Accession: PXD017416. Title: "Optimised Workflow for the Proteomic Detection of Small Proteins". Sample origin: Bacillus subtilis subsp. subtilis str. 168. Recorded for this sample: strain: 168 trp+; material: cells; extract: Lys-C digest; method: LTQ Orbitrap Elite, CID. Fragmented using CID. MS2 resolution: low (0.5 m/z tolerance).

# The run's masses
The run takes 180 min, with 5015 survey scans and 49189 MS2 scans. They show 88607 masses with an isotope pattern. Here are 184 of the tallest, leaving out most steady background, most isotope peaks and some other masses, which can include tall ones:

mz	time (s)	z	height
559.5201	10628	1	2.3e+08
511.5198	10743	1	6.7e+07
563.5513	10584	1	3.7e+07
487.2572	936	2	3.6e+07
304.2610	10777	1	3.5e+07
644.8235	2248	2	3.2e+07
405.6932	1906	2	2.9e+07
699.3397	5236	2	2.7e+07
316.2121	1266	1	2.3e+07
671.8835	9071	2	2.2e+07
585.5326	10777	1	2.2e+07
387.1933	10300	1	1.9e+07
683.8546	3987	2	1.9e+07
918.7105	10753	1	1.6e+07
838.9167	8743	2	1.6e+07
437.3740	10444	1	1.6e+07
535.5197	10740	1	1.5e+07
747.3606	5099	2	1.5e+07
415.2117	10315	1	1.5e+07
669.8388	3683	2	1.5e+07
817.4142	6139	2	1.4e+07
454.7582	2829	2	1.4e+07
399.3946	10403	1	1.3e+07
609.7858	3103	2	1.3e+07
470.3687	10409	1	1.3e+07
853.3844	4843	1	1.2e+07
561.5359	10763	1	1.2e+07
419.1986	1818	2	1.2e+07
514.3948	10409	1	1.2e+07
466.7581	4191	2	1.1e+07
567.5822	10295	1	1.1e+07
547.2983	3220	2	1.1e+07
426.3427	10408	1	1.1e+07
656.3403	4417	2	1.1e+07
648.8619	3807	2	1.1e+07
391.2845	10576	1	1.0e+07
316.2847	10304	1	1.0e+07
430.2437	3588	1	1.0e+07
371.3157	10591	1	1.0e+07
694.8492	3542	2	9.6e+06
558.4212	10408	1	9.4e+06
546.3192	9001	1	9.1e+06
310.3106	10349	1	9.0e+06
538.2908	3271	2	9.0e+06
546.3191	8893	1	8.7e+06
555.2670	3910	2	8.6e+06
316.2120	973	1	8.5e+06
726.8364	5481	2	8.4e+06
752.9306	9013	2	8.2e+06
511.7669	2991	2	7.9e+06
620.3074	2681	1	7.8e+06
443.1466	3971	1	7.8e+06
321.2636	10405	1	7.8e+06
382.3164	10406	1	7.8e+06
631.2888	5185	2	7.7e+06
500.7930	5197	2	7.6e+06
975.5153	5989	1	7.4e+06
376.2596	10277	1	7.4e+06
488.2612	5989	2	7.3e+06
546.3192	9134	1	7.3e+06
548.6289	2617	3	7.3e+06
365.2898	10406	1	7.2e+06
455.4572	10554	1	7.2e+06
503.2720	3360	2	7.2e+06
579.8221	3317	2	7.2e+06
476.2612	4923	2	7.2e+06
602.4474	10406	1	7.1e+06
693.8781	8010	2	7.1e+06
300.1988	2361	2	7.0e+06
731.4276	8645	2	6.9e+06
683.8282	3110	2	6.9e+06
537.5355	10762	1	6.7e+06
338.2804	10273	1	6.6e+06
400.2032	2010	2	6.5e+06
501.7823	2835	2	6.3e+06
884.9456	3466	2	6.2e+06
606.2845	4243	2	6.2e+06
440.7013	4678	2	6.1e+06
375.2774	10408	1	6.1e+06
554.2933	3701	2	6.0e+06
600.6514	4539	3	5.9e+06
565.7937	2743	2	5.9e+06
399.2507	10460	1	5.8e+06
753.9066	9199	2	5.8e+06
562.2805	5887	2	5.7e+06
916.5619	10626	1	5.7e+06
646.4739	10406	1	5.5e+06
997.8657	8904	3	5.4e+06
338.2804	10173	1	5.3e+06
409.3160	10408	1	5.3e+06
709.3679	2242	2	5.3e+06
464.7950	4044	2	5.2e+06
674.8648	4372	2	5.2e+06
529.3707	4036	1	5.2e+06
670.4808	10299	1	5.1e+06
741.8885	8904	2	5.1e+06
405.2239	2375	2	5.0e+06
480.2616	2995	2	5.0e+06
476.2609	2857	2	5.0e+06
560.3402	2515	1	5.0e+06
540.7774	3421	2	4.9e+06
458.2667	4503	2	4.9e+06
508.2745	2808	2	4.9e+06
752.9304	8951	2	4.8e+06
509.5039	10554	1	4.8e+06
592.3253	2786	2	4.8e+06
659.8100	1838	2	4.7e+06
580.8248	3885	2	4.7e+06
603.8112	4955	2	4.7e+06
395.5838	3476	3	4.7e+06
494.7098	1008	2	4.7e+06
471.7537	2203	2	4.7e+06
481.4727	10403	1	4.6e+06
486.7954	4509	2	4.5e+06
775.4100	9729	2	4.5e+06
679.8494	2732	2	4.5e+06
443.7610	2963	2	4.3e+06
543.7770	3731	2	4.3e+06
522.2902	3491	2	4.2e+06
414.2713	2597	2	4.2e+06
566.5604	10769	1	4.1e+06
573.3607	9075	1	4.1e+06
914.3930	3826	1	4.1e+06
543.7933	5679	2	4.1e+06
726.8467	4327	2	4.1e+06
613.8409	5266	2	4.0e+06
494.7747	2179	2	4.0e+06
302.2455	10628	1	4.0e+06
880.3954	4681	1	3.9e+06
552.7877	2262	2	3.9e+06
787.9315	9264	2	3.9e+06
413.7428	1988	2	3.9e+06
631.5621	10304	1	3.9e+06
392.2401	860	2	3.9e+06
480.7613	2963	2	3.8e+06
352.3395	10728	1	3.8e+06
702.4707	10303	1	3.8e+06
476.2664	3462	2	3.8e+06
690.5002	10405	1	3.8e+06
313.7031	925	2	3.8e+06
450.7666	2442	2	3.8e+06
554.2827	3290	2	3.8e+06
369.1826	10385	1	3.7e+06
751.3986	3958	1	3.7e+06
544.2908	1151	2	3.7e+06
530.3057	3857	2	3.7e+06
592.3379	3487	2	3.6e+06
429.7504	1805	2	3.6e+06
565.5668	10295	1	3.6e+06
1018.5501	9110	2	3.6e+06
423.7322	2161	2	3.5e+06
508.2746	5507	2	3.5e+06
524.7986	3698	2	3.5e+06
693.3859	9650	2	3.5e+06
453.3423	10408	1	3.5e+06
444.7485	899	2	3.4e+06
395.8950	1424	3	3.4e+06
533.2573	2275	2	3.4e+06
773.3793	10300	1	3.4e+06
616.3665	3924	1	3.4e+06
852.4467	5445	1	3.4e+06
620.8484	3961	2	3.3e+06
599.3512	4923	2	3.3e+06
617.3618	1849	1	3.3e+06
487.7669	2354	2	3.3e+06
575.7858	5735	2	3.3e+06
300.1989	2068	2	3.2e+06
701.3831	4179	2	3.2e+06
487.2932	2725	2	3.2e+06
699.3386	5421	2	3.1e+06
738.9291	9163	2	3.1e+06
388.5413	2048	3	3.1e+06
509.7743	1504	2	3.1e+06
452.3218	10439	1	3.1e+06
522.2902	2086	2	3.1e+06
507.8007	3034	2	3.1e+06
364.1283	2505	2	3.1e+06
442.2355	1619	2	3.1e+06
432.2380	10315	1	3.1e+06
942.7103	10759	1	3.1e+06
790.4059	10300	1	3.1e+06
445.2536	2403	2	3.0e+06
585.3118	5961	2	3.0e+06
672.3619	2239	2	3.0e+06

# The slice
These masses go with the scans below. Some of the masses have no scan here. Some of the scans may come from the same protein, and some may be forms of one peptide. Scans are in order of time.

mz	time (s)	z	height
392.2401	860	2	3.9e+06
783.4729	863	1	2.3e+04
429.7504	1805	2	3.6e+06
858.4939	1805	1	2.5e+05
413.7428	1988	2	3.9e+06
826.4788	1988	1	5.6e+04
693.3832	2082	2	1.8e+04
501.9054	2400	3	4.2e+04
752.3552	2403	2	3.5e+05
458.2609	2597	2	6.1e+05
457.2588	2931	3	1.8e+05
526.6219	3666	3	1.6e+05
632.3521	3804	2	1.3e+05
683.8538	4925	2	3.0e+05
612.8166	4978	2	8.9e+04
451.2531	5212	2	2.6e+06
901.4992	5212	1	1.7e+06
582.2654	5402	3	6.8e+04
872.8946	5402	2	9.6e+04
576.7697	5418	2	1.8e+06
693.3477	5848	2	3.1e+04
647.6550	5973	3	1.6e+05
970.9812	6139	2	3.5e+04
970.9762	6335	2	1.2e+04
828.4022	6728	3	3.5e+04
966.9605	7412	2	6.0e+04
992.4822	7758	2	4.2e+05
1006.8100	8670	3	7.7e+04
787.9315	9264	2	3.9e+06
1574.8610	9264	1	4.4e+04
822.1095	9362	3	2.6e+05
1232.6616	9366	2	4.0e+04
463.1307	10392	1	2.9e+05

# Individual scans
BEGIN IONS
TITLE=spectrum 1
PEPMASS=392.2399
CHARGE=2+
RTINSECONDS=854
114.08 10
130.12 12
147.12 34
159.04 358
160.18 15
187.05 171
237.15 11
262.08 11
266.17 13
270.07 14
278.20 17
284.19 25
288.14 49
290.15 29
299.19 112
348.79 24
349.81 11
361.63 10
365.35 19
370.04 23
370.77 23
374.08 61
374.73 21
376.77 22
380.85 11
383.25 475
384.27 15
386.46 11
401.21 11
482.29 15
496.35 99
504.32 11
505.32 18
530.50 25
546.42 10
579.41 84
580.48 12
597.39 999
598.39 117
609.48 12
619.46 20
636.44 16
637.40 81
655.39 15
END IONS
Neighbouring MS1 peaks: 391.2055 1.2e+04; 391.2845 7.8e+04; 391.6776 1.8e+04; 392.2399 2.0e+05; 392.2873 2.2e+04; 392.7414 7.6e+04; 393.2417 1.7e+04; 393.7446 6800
Best hit: SVTLVHK
Confidence: almost certain
Assignments:
147.12  y1
159.04  a2
187.05  b2
284.19  y2
288.14  b3
290.15  y5-18^2
299.19  y5^2
348.79  y6^2
496.35  y4
579.41  y5-18
580.48  y5-18 iso1
597.39  y5
598.39  y5 iso1
637.40  b6

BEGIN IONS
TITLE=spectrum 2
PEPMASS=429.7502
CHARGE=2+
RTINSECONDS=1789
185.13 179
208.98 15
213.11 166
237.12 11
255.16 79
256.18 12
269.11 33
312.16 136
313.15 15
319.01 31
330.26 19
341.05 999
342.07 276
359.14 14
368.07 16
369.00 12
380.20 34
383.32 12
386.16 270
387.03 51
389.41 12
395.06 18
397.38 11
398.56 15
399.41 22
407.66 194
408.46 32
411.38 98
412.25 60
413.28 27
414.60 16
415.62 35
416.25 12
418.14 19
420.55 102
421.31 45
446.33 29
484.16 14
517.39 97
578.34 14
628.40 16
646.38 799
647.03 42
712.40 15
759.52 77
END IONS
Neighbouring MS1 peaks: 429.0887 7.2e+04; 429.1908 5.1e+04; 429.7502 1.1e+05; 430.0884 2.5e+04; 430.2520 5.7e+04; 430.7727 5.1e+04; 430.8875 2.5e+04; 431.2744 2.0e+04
Best hit: VLEAAVEK
Confidence: almost certain
Assignments:
185.13  a2
213.11  b2
380.20  y7^2
420.55  precursor-18^2
446.33  y4
517.39  y5
646.38  y6
759.52  y7

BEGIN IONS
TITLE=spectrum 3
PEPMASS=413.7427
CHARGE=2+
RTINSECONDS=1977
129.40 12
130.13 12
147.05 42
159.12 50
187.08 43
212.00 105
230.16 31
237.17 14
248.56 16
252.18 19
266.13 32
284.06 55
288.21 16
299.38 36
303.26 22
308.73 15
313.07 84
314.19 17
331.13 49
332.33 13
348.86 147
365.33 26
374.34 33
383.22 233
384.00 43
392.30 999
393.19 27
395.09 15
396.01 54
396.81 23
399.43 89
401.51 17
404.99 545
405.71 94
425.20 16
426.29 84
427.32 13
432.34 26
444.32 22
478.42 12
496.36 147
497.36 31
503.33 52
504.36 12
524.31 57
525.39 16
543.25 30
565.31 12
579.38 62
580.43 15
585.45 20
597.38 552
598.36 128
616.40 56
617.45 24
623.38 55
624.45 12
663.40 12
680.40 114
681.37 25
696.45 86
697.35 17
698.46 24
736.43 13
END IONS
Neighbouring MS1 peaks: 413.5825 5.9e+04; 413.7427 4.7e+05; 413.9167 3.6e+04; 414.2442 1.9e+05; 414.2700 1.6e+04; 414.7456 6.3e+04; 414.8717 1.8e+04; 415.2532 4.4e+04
Compared with scan 1, the neutral mass is about 43.01 Da heavier. Shared peaks include that scan's y1, y2, y4, y5, y5^2 and y6^2. Moved by the same mass: scan 1's b2 to 230.16, b3 to 331.13, b6 to 680.40.
Best hit: (+43.01)-SVTLVHK
Confidence: highly likely
Assignments:
147.05  y1
212.00  b2-18
230.16  b2
266.13  y2-18
284.06  y2
299.38  y5^2
303.26  a3
313.07  b3-18
331.13  b3
348.86  y6^2
365.33  y3-18
383.22  y3
404.99  precursor-18^2
405.71  precursor-17^2
426.29  b4-18
427.32  b4-18 iso1
444.32  b4
496.36  y4
497.36  y4 iso1
543.25  b5
579.38  y5-18
597.38  y5
598.36  y5 iso1
680.40  b6
681.37  b6 iso1
696.45  y6
697.35  y6 iso1

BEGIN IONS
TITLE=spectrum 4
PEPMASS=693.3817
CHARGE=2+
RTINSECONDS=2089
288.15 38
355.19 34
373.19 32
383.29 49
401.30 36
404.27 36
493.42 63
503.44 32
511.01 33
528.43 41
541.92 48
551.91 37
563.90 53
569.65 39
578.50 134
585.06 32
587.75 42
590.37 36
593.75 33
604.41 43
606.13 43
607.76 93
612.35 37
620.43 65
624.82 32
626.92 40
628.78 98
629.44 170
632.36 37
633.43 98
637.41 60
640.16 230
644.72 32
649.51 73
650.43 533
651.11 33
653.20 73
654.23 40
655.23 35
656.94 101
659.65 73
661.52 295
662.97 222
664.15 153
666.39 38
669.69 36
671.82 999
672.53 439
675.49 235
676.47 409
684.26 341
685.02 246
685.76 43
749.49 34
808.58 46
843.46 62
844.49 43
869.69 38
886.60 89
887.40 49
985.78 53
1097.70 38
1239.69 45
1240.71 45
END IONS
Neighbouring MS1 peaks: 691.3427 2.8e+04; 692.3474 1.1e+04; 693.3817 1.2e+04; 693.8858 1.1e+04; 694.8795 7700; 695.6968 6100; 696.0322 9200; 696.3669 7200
Against scan 1, this peptide measures about 602.28 Da heavier. Shared peaks include that scan's b3 and b6. Shifted by that mass: scan 1's y1 to 749.49 (y6 here), y2 to 886.60 (y7 here).
Best hit: SVTLVHK(+43.01)GNIM(+15.99)K
Confidence: highly likely
Assignments:
288.15  b3
383.29  b4-18
401.30  b4
493.42  y8^2
503.44  y4-18
578.50  y5
637.41  b6
684.26  precursor-18^2
749.49  y6
808.58  b7
886.60  y7
887.40  y7 iso1
1239.69  b11

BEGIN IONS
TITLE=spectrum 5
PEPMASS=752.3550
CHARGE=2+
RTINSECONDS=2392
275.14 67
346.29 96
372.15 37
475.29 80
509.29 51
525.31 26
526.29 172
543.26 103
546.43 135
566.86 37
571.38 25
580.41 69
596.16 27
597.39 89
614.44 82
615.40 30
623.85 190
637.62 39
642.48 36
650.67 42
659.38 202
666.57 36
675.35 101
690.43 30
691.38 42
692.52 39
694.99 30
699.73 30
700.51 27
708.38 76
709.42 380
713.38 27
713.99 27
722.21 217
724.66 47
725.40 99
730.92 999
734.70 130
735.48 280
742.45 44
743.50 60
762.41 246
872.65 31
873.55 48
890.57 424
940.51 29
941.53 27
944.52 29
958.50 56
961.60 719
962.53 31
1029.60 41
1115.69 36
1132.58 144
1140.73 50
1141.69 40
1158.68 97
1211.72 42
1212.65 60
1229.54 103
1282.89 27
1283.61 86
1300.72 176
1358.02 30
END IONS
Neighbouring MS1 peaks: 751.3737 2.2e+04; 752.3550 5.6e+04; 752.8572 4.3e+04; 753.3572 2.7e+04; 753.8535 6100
Best hit: DAANK(+43.01)AQSEAEAAGK
Confidence: highly likely
Assignments:
275.14  y3
346.29  y4
372.15  b4
475.29  y5
525.31  b5-18
526.29  b5-17
543.26  b5
546.43  y6
566.86  y11^2
597.39  b6-17
614.44  b6
615.40  b6 iso1
623.85  y12^2
659.38  y13^2
675.35  y7
694.99  y14^2
725.40  b7-17
742.45  b7
743.50  precursor-18^2
762.41  y8
873.55  y9-17
890.57  y9
940.51  b9-18
944.52  y10-17
958.50  b9
961.60  y10
962.53  y10 iso1
1029.60  b10
1115.69  y11-17
1132.58  y11
1158.68  b11
1211.72  b12-18
1212.65  b12-17
1229.54  b12
1283.61  b13-17
1300.72  b13

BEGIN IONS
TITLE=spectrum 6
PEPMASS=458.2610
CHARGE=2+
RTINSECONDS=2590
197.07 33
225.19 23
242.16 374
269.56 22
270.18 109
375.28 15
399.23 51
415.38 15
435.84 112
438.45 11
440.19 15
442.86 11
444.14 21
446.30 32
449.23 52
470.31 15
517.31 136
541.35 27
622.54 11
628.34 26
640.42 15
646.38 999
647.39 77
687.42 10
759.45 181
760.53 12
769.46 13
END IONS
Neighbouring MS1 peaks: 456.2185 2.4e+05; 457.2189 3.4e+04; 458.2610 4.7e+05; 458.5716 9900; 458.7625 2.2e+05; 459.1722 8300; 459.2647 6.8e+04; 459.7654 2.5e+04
Compared with scan 2, this peptide measures about 57.02 Da heavier. Recurring here: that scan's y4, y5, y6 and y7. Moved by the same mass: scan 2's b2 to 270.18.
Best hit: (+57.02)-VLEAAVEK
Confidence: more likely than not
Assignments:
242.16  a2
270.18  b2
375.28  y3
399.23  b3
446.30  y4
449.23  precursor-18^2
470.31  b4
517.31  y5
541.35  b5
628.34  y6-18
640.42  b6
646.38  y6
647.39  y6 iso1
759.45  y7
760.53  y7 iso1
769.46  b7

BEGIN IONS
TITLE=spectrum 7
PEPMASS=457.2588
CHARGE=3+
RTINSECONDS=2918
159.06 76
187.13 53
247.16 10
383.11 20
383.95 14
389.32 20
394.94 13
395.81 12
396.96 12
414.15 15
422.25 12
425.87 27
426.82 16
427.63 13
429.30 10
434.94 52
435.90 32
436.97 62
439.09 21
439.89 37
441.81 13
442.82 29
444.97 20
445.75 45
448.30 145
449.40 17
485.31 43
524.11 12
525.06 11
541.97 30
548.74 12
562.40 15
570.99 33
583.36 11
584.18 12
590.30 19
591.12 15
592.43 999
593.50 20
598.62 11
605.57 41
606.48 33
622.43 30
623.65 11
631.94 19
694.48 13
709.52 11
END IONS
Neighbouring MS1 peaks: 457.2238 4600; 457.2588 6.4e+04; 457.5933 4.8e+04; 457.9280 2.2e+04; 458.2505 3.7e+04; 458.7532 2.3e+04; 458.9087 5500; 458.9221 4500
Best hit: no peptide assigned

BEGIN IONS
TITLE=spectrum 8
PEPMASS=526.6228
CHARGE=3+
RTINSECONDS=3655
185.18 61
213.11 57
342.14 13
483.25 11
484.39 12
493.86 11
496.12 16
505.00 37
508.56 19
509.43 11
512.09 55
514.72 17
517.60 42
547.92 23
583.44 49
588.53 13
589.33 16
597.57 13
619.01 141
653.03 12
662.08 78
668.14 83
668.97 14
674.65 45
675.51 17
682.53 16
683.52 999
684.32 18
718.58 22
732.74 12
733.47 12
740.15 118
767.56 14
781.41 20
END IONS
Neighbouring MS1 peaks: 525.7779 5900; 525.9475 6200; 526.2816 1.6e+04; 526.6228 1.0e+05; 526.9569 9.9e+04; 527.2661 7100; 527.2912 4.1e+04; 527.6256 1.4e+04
Best hit: VLEAAVEK(+43.01)AYKGEK
Confidence: less likely
Other contenders: VLEAAVEKAYK(+43.01)GEK [less likely]
The peaks do not settle the modification site.
Assignments, assuming the first:
185.18  a2
213.11  b2
547.92  y9^2
619.01  y11^2
683.52  y12^2
740.15  y13^2

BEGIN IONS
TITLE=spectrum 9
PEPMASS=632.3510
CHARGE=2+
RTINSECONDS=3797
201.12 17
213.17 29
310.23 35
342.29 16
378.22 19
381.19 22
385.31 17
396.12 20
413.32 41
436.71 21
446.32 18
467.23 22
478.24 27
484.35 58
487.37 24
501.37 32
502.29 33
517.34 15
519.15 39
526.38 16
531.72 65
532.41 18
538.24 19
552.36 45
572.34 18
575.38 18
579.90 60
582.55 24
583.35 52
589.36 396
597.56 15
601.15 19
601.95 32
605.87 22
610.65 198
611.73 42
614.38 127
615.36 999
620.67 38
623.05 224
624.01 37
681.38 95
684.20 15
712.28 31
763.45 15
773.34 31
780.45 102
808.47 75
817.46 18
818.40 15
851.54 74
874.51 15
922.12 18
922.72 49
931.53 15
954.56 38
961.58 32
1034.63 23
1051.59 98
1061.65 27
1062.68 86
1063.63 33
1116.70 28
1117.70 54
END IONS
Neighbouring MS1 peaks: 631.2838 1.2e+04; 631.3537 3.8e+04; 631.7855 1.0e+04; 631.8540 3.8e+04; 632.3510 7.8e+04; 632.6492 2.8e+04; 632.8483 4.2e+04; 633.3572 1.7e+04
Compared with scan 2, the neutral mass is about 405.20 Da heavier. The peaks in common include scan 2's b2. Shifted by that mass: that scan's y4 to 851.54 (y7 here), y6 to 1051.59 (y9 here).
Best hit: VLEAAVEK(+43.01)AYK
Confidence: highly likely
Assignments:
213.17  b2
310.23  y2
342.29  b3
381.19  y3
413.32  b4
484.35  b5
552.36  y4
583.35  b6
623.05  precursor-18^2
681.38  y5
780.45  y6
851.54  y7
954.56  b9
1034.63  y9-17
1051.59  y9
1117.70  b10

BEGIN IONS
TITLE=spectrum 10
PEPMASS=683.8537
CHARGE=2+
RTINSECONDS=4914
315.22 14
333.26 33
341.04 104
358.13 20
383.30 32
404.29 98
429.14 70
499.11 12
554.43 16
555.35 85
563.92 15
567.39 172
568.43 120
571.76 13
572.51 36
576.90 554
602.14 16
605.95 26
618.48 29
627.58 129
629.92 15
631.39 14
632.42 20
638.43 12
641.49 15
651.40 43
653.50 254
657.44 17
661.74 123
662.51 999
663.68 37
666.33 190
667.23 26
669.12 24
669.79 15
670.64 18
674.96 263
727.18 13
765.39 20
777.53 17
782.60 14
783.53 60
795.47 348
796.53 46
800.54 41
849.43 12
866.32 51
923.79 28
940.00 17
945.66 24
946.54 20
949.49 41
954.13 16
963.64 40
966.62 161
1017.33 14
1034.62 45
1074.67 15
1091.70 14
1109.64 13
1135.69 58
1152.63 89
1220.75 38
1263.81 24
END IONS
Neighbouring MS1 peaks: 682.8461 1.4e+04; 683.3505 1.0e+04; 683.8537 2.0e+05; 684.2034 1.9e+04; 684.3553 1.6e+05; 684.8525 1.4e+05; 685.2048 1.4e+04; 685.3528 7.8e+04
Best hit: ITWK(+43.01)EVYAGEK
Confidence: highly likely
Assignments:
333.26  y3
383.30  b3-18
404.29  y4
555.35  b4-17
567.39  y5
572.51  b4
576.90  y9^2
618.48  y10-18^2
627.58  y10^2
666.33  y6
667.23  y6 iso1
674.96  precursor-18^2
783.53  b6-17
795.47  y7
796.53  y7 iso1
800.54  b6
945.66  b7-18
949.49  y8-17
963.64  b7
966.62  y8
1034.62  b8
1135.69  y9-17
1152.63  y9
1220.75  b10

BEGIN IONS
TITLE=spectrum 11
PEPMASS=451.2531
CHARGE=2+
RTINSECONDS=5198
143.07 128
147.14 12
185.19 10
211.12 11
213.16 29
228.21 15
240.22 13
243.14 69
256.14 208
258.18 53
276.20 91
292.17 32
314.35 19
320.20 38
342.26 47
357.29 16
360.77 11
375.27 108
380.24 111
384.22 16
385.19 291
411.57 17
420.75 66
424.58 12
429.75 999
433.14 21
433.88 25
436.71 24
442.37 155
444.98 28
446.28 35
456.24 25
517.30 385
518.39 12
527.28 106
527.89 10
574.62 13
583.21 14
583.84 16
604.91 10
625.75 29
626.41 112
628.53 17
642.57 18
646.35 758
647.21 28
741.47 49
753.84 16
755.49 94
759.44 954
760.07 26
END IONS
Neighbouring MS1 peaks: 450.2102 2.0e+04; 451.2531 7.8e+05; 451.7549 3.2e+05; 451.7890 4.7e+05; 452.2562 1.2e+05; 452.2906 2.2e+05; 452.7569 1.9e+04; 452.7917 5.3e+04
Compared with scan 2, the neutral mass is about 43.01 Da heavier. Shared peaks include that scan's y4, y5, y6, y7 and y7^2. Moved by the same mass: that scan's b2 to 256.14.
Best hit: (+43.01)-VLEAAVEK
Confidence: highly likely
Assignments:
143.07  b1
147.14  y1
256.14  b2
258.18  y2-18
276.20  y2
375.27  y3
380.24  y7^2
385.19  b3
442.37  precursor-18^2
446.28  y4
456.24  b4
517.30  y5
518.39  y5 iso1
527.28  b5
626.41  b6
646.35  y6
647.21  y6 iso1
741.47  y7-18
755.49  b7
759.44  y7

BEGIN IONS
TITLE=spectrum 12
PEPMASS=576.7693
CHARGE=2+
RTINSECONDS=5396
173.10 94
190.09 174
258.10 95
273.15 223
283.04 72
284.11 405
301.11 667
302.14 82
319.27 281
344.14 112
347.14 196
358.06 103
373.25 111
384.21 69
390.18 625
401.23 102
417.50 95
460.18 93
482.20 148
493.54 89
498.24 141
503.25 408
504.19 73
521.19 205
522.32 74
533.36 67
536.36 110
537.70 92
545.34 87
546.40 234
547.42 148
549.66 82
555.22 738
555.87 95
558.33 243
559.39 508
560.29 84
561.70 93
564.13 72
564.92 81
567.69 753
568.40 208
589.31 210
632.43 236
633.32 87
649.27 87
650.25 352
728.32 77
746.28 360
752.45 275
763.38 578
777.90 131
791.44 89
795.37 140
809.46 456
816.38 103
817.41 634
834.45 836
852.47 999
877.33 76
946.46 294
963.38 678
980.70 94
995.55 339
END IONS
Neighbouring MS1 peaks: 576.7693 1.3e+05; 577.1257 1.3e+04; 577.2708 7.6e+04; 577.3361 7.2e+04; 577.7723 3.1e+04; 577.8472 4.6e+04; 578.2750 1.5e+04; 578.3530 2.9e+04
Best hit: unidentified

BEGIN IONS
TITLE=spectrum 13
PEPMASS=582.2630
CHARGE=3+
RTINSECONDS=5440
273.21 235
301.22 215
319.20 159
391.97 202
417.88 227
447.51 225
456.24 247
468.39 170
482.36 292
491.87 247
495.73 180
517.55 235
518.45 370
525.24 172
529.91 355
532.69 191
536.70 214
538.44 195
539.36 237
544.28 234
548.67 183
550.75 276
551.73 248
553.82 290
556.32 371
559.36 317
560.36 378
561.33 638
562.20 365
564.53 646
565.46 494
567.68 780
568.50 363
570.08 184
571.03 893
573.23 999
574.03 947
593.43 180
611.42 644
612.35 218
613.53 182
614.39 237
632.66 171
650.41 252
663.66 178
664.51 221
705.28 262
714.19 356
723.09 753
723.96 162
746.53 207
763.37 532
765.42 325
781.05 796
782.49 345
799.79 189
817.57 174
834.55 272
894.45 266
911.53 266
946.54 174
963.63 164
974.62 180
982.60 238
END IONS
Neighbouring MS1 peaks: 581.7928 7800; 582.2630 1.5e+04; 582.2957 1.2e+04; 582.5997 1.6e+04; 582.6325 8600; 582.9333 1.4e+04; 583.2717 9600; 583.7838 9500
Best hit: NWGYELAEK(+43.01)EYGDK
Confidence: highly likely
Assignments:
273.21  a2
301.22  b2
319.20  y3
391.97  y6^2
417.88  b7^2
456.24  y7^2
482.36  y4
491.87  y8^2
548.67  y9^2
611.42  y5
612.35  y5 iso1
632.66  b10^2
650.41  b5
714.19  b11^2
723.09  y12^2
763.37  b6
782.49  y6
834.55  b7
894.45  y7-17
911.53  y7
963.63  b8
982.60  y8

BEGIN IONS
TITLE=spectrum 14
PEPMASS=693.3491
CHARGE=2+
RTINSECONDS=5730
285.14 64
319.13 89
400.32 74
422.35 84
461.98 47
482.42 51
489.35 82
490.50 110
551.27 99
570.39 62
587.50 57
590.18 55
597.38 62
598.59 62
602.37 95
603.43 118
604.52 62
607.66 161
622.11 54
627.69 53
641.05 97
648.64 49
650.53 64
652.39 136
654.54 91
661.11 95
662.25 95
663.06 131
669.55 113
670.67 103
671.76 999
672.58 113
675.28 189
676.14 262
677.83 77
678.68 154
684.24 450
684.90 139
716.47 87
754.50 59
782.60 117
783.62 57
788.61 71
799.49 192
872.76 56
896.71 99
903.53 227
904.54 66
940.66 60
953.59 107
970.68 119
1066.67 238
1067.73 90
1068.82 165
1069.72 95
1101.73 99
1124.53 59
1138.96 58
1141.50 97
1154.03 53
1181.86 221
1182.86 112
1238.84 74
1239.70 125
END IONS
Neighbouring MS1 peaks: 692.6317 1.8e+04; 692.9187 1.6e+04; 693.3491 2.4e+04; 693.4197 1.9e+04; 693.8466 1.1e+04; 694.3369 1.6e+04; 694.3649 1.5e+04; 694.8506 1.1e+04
Best hit: GNIMK(+43.01)FTEGAFK
Confidence: highly likely
Assignments:
285.14  b3
400.32  y7^2
422.35  y4
551.27  y5
570.39  b5-17
587.50  b5
652.39  y6
684.24  precursor-18^2
716.47  b6-18
799.49  y7
953.59  y8-17
970.68  y8
1101.73  y9
1239.70  b11

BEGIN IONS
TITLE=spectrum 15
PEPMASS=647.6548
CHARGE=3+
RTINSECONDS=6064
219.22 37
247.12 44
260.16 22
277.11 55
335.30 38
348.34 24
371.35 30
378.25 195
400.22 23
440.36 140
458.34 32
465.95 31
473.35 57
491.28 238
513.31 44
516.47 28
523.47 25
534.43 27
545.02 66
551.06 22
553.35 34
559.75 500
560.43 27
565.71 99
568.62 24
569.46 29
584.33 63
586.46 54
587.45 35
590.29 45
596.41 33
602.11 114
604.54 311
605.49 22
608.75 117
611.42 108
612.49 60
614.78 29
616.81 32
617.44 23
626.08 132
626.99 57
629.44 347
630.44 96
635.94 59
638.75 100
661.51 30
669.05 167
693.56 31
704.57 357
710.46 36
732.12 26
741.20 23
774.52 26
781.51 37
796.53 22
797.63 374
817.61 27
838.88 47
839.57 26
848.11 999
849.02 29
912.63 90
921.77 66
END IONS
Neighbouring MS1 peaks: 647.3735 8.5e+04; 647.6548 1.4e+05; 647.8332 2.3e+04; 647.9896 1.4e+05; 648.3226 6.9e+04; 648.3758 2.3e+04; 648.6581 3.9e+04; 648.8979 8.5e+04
Best hit: VFTWAQYDRIAEEQGK
Confidence: almost certain
Assignments:
219.22  a2
247.12  b2
348.34  b3
465.95  y8^2
565.71  y14^3
584.33  b9^2
590.29  y5
604.54  y10^2
608.75  y15-18^3
669.05  y11^2
704.57  y12^2
774.52  y7
797.63  y13^2
848.11  y14^2
912.63  y15-18^2 or y8-18

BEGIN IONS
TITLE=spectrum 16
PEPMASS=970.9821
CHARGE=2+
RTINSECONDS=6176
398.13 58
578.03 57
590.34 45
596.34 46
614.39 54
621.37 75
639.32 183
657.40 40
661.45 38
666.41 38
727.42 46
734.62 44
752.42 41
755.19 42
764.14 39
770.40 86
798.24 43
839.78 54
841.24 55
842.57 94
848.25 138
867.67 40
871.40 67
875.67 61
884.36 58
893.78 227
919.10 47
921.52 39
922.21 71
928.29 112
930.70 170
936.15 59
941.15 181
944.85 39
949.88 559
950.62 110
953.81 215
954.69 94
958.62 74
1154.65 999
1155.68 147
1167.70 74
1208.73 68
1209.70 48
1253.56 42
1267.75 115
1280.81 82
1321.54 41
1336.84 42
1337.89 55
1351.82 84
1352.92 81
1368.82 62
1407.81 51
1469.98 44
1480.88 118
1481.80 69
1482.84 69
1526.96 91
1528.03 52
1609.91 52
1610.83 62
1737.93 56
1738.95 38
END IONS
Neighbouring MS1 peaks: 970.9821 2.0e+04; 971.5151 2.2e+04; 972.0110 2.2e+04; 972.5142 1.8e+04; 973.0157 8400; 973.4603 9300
Best hit: VFTWAQYDRIAEEQGK
Confidence: highly likely
Assignments:
590.34  y5
661.45  y6
848.25  y14^2
921.52  y15^2
930.70  y8
1167.70  b9
1208.73  y10
1209.70  y10 iso1
1280.81  b10
1336.84  y11
1351.82  b11
1352.92  b11 iso1
1407.81  y12
1480.88  b12
1481.80  b12 iso1
1609.91  b13
1610.83  b13 iso1
1737.93  b14
1738.95  b14 iso1

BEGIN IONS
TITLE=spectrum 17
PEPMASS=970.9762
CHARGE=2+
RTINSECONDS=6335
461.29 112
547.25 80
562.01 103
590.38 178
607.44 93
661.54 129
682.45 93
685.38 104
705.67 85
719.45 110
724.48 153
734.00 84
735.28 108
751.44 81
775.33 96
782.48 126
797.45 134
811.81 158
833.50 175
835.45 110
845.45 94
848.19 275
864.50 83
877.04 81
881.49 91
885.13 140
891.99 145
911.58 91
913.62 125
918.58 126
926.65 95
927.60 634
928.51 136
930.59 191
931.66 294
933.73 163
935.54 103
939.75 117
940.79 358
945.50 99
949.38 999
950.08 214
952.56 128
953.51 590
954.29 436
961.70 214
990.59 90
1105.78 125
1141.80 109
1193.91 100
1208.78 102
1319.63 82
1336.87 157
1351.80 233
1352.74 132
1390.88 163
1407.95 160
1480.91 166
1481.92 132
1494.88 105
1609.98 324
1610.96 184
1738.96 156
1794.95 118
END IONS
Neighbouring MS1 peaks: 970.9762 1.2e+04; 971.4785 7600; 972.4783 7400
Same precursor as scan 16, but 3 min later. The peaks in common include that scan's b13, y5, y6, y8, y10, y11, y12 and y14^2.
Best hit: VFTWAQYDRIAEEQGK
Confidence: almost certain
Assignments:
461.29  y4
590.38  y5
661.54  y6
705.67  a6
848.19  y14^2
913.62  y8-17
930.59  y8
1208.78  y10
1336.87  y11
1351.80  b11
1352.74  b11 iso1
1390.88  y12-17
1407.95  y12
1480.91  b12
1481.92  b12 iso1
1609.98  b13
1610.96  b13 iso1
1794.95  b15

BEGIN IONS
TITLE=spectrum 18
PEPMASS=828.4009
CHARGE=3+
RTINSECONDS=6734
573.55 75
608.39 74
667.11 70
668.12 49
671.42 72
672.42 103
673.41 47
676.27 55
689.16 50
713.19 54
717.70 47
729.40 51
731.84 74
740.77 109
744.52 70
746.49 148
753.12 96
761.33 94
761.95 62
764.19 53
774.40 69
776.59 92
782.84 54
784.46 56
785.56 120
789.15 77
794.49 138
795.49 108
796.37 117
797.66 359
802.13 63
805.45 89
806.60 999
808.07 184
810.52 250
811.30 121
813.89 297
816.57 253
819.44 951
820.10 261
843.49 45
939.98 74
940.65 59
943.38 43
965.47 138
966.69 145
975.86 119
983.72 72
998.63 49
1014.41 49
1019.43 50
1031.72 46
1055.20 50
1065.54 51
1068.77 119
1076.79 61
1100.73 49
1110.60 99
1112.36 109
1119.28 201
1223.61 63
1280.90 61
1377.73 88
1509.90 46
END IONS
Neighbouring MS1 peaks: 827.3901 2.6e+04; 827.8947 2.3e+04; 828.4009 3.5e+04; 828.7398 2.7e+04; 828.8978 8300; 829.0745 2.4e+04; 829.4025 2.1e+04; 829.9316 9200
Against scan 15, the neutral mass is about 542.24 Da heavier. Moved by the same mass, divided by the ion's charge: scan 15's y11^2 to 939.98 (y16^2 here), y12^2 to 975.86 (y17^2 here), y13^2 to 1068.77 (y18^2 here), y14^2 to 1119.28 (y19^2 here).
Best hit: VFTWAQYDRIAEEQGK(+43.01)DAANK
Confidence: more likely than not
Other contenders: VFTWAQYDRIAEEQGKDAANK(+43.01) [less likely]
The peaks do not settle the modification site.
Assignments, assuming the first:
671.42  y6-18
672.42  y6-17
673.41  y6-17 iso1
676.27  b11^2
729.40  y7-17
740.77  b12^2
746.49  y7
785.56  y14-18^2
794.49  y14^2
796.37  b13-18^2
805.45  b13^2
939.98  y16^2
966.69  y17-18^2
975.86  y17^2
983.72  b16^2
1068.77  y18^2
1076.79  b18^2
1112.36  b19^2
1119.28  y19^2

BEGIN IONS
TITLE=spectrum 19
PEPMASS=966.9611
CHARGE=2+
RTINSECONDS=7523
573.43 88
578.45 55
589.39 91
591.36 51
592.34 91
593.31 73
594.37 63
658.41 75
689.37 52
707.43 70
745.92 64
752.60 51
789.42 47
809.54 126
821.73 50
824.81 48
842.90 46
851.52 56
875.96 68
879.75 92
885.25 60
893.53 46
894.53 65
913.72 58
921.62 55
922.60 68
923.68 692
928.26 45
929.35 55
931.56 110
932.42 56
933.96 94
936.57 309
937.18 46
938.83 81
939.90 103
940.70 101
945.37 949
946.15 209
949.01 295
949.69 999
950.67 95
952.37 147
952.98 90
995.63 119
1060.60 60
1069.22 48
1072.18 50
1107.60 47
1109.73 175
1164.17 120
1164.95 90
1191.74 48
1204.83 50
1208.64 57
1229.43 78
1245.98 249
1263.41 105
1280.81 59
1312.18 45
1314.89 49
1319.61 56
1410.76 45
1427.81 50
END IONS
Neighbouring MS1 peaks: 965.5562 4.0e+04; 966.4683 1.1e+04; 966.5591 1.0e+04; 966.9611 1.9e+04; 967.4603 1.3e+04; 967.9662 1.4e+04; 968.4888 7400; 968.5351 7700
Best hit: FTEGAFK(+43.01)NWGYELAEK
Confidence: about even
Assignments:
589.39  y5
752.60  y6
809.54  y7
893.53  y15^2
921.62  b8-17
995.63  y8
1107.60  b9-17
1109.73  y9
1280.81  y10
1410.76  y11-17
1427.81  y11

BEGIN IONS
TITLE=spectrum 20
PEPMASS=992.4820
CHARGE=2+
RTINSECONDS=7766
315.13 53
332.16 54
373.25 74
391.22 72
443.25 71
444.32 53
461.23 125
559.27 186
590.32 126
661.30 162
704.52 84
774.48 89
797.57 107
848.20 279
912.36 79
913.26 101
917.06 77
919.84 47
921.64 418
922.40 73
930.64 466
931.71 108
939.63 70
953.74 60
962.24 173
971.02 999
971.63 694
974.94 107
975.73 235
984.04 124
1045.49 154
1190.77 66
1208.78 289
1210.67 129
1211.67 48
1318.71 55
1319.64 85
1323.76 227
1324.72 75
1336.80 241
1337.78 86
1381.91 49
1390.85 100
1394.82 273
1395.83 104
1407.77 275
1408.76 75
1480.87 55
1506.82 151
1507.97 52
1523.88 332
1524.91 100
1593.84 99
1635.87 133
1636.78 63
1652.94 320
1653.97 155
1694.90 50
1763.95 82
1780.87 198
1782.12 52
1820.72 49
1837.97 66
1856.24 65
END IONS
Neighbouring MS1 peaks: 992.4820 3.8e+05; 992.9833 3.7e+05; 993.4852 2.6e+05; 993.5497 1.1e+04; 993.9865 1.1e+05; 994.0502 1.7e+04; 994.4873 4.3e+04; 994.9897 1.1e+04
Compared with scan 16, the neutral mass is about 43.00 Da heavier. The peaks in common include scan 16's y5, y6, y8, y10, y11, y12 and y14^2. Shifted by that mass: that scan's b9 to 1210.67, b10 to 1323.76, b11 to 1394.82, b12 to 1523.88, b13 to 1652.94.
Best hit: (+43.01)-VFTWAQYDRIAEEQGK
Confidence: highly likely
Assignments:
315.13  y3-17
332.16  y3
373.25  b3-18
391.22  b3
443.25  y4-18
461.23  y4
559.27  b4-18
590.32  y5
661.30  y6
704.52  y12^2
774.48  y7
797.57  y13^2
848.20  y14^2
921.64  y15^2 or b7-18
930.64  y8
931.71  y8 iso1
939.63  b7
1045.49  y9
1190.77  y10-18
1208.78  y10
1210.67  b9
1211.67  b9 iso1
1318.71  y11-18
1319.64  y11-17
1323.76  b10
1324.72  b10 iso1
1336.80  y11
1337.78  y11 iso1
1390.85  y12-17
1394.82  b11
1395.83  b11 iso1
1407.77  y12
1408.76  y12 iso1
1506.82  b12-17
1507.97  b12-17 iso1
1523.88  b12
1524.91  b12 iso1
1593.84  y13
1635.87  b13-17
1636.78  b13-17 iso1
1652.94  b13
1653.97  b13 iso1
1694.90  y14
1763.95  b14-17
1780.87  b14
1837.97  b15

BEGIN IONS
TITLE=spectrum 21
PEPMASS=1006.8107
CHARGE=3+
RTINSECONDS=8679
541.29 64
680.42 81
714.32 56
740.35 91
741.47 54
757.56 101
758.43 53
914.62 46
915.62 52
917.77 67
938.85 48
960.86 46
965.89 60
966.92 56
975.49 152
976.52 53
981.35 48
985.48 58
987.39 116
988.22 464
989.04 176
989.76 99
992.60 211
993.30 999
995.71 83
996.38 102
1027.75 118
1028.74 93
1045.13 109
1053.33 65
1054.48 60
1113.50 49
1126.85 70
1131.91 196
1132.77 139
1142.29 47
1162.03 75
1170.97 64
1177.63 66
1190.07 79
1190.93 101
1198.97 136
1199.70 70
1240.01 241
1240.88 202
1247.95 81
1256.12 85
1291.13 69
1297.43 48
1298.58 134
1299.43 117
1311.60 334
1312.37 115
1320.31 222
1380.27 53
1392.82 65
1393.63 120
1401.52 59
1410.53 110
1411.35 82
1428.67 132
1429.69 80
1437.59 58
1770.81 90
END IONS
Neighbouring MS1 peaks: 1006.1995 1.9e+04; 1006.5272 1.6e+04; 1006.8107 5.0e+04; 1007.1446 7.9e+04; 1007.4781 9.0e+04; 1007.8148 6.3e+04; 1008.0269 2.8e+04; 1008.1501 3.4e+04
Best hit: (+43.01)-RPEDTDMVIFRENTEDIYAGIEYAK
Confidence: more likely than not
Assignments:
541.29  b4
680.42  y6
740.35  b6-17
741.47  b6-17 iso1
757.56  b6
758.43  b6 iso1
914.62  y8
987.39  b8
1027.75  y9
1028.74  y9 iso1
1053.33  b17^2
1131.91  y19^2
1198.97  b20^2
1240.01  y21^2
1247.95  b10
1297.43  y22^2
1410.53  y24^2

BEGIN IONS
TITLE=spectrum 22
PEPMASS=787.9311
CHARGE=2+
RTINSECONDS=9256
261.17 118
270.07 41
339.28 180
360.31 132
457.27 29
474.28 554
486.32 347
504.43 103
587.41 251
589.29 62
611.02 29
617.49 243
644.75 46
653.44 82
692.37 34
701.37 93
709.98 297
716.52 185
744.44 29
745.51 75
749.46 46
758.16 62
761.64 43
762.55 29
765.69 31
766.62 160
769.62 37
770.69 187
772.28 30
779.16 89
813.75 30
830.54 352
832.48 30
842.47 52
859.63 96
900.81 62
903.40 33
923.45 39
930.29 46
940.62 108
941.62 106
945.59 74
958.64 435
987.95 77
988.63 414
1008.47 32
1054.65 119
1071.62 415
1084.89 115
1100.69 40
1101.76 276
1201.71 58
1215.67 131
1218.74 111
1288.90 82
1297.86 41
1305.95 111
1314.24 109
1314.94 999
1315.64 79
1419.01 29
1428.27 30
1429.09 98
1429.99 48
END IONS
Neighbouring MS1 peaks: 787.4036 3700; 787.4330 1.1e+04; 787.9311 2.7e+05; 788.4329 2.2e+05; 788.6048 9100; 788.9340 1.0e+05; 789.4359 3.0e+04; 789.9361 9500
Best hit: (+43.01)-LISFLQNELNVNK
Confidence: highly likely
Assignments:
261.17  y2
339.28  b3-18
360.31  y3
457.27  y4-17
474.28  y4
486.32  b4-18
504.43  b4
587.41  y5
617.49  b5
653.44  y11^2
709.98  y12^2
716.52  y6
745.51  b6
779.16  precursor-18^2
830.54  y7
842.47  b7-17
859.63  b7
940.62  y8-18
958.64  y8
988.63  b8
1054.65  y9-17
1071.62  y9
1101.76  b9
1201.71  y10-17
1215.67  b10
1218.74  y10
1297.86  b11-17
1305.95  y11
1314.94  b11

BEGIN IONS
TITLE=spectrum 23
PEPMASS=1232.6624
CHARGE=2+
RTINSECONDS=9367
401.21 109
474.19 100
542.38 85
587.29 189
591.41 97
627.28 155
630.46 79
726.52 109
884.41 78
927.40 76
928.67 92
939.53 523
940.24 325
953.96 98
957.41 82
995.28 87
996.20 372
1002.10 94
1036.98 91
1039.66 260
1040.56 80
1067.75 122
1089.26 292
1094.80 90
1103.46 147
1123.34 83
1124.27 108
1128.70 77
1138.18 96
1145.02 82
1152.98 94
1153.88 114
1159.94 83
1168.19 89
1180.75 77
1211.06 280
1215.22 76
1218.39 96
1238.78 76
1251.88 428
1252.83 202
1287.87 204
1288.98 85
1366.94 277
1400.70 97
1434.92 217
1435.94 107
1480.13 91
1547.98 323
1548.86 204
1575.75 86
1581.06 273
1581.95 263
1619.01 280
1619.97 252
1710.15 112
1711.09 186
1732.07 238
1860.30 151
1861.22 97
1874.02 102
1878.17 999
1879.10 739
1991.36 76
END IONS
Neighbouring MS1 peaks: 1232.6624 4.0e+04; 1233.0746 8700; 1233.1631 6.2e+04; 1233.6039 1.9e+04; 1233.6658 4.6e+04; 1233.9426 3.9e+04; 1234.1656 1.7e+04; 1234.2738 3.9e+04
Best hit: TGEWLPAETLDVIREYFIAIK
Confidence: almost certain
Assignments:
474.19  b4
587.29  b5
591.41  y5
884.41  b8
939.53  y16^2
996.20  y17^2
1039.66  y8
1040.56  y8 iso1
1067.75  b18^2
1089.26  y18^2
1153.88  y19^2
1159.94  b20^2
1251.88  y10
1252.83  y10 iso1
1366.94  y11
1581.06  y13
1581.95  b14
1710.15  y14
1711.09  b15
1874.02  b16
1878.17  y16
1879.10  y16 iso1
1991.36  y17

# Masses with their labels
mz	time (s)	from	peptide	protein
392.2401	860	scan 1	SVTLVHK	icd
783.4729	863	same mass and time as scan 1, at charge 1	SVTLVHK	icd
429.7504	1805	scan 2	VLEAAVEK	icd
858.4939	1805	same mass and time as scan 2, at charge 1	VLEAAVEK	icd
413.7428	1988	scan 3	(+43.01)-SVTLVHK	icd
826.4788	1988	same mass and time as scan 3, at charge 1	(+43.01)-SVTLVHK	icd
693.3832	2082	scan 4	SVTLVHK(+43.01)GNIM(+15.99)K	icd
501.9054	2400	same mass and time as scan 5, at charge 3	DAANK(+43.01)AQSEAEAAGK	icd
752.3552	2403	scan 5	DAANK(+43.01)AQSEAEAAGK	icd
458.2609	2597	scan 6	(+57.02)-VLEAAVEK (uncertain)	icd, if the peptide is right
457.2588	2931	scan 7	not assigned	-
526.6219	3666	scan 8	VLEAAVEK(+43.01)AYKGEK (only a guess)	icd, if the peptide is right
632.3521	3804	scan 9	VLEAAVEK(+43.01)AYK	icd
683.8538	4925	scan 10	ITWK(+43.01)EVYAGEK	icd
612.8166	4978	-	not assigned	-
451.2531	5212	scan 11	(+43.01)-VLEAAVEK	icd
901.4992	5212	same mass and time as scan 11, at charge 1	(+43.01)-VLEAAVEK	icd
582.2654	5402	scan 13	NWGYELAEK(+43.01)EYGDK	icd
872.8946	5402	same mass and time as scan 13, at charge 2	NWGYELAEK(+43.01)EYGDK	icd
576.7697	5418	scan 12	not assigned	-
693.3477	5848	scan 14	GNIMK(+43.01)FTEGAFK	icd
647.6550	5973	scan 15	VFTWAQYDRIAEEQGK	icd
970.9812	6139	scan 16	VFTWAQYDRIAEEQGK	icd
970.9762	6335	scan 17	VFTWAQYDRIAEEQGK	icd
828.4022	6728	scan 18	VFTWAQYDRIAEEQGK(+43.01)DAANK (uncertain)	icd, if the peptide is right
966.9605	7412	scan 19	FTEGAFK(+43.01)NWGYELAEK (only a guess)	icd, if the peptide is right
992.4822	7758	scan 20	(+43.01)-VFTWAQYDRIAEEQGK	icd
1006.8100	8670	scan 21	(+43.01)-RPEDTDMVIFRENTEDIYAGIEYAK (uncertain)	icd, if the peptide is right
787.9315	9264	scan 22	(+43.01)-LISFLQNELNVNK	icd
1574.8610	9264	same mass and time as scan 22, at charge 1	(+43.01)-LISFLQNELNVNK	icd
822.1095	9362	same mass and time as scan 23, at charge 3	TGEWLPAETLDVIREYFIAIK	icd
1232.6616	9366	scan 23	TGEWLPAETLDVIREYFIAIK	icd
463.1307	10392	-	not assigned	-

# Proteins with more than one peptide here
- Scans 1, 2, 3, 4, 5, 9, 10, 11, 13, 14, 15, 16, 17, 20, 22 and 23: 11 peptides of Isocitrate dehydrogenase [NADP] (icd, P39126). These scans cover residues 41-51, 56-66, 71-91, 166-178 and 215-278 of its 423 residues. Scans 6, 8, 18, 19 and 21 may belong here too.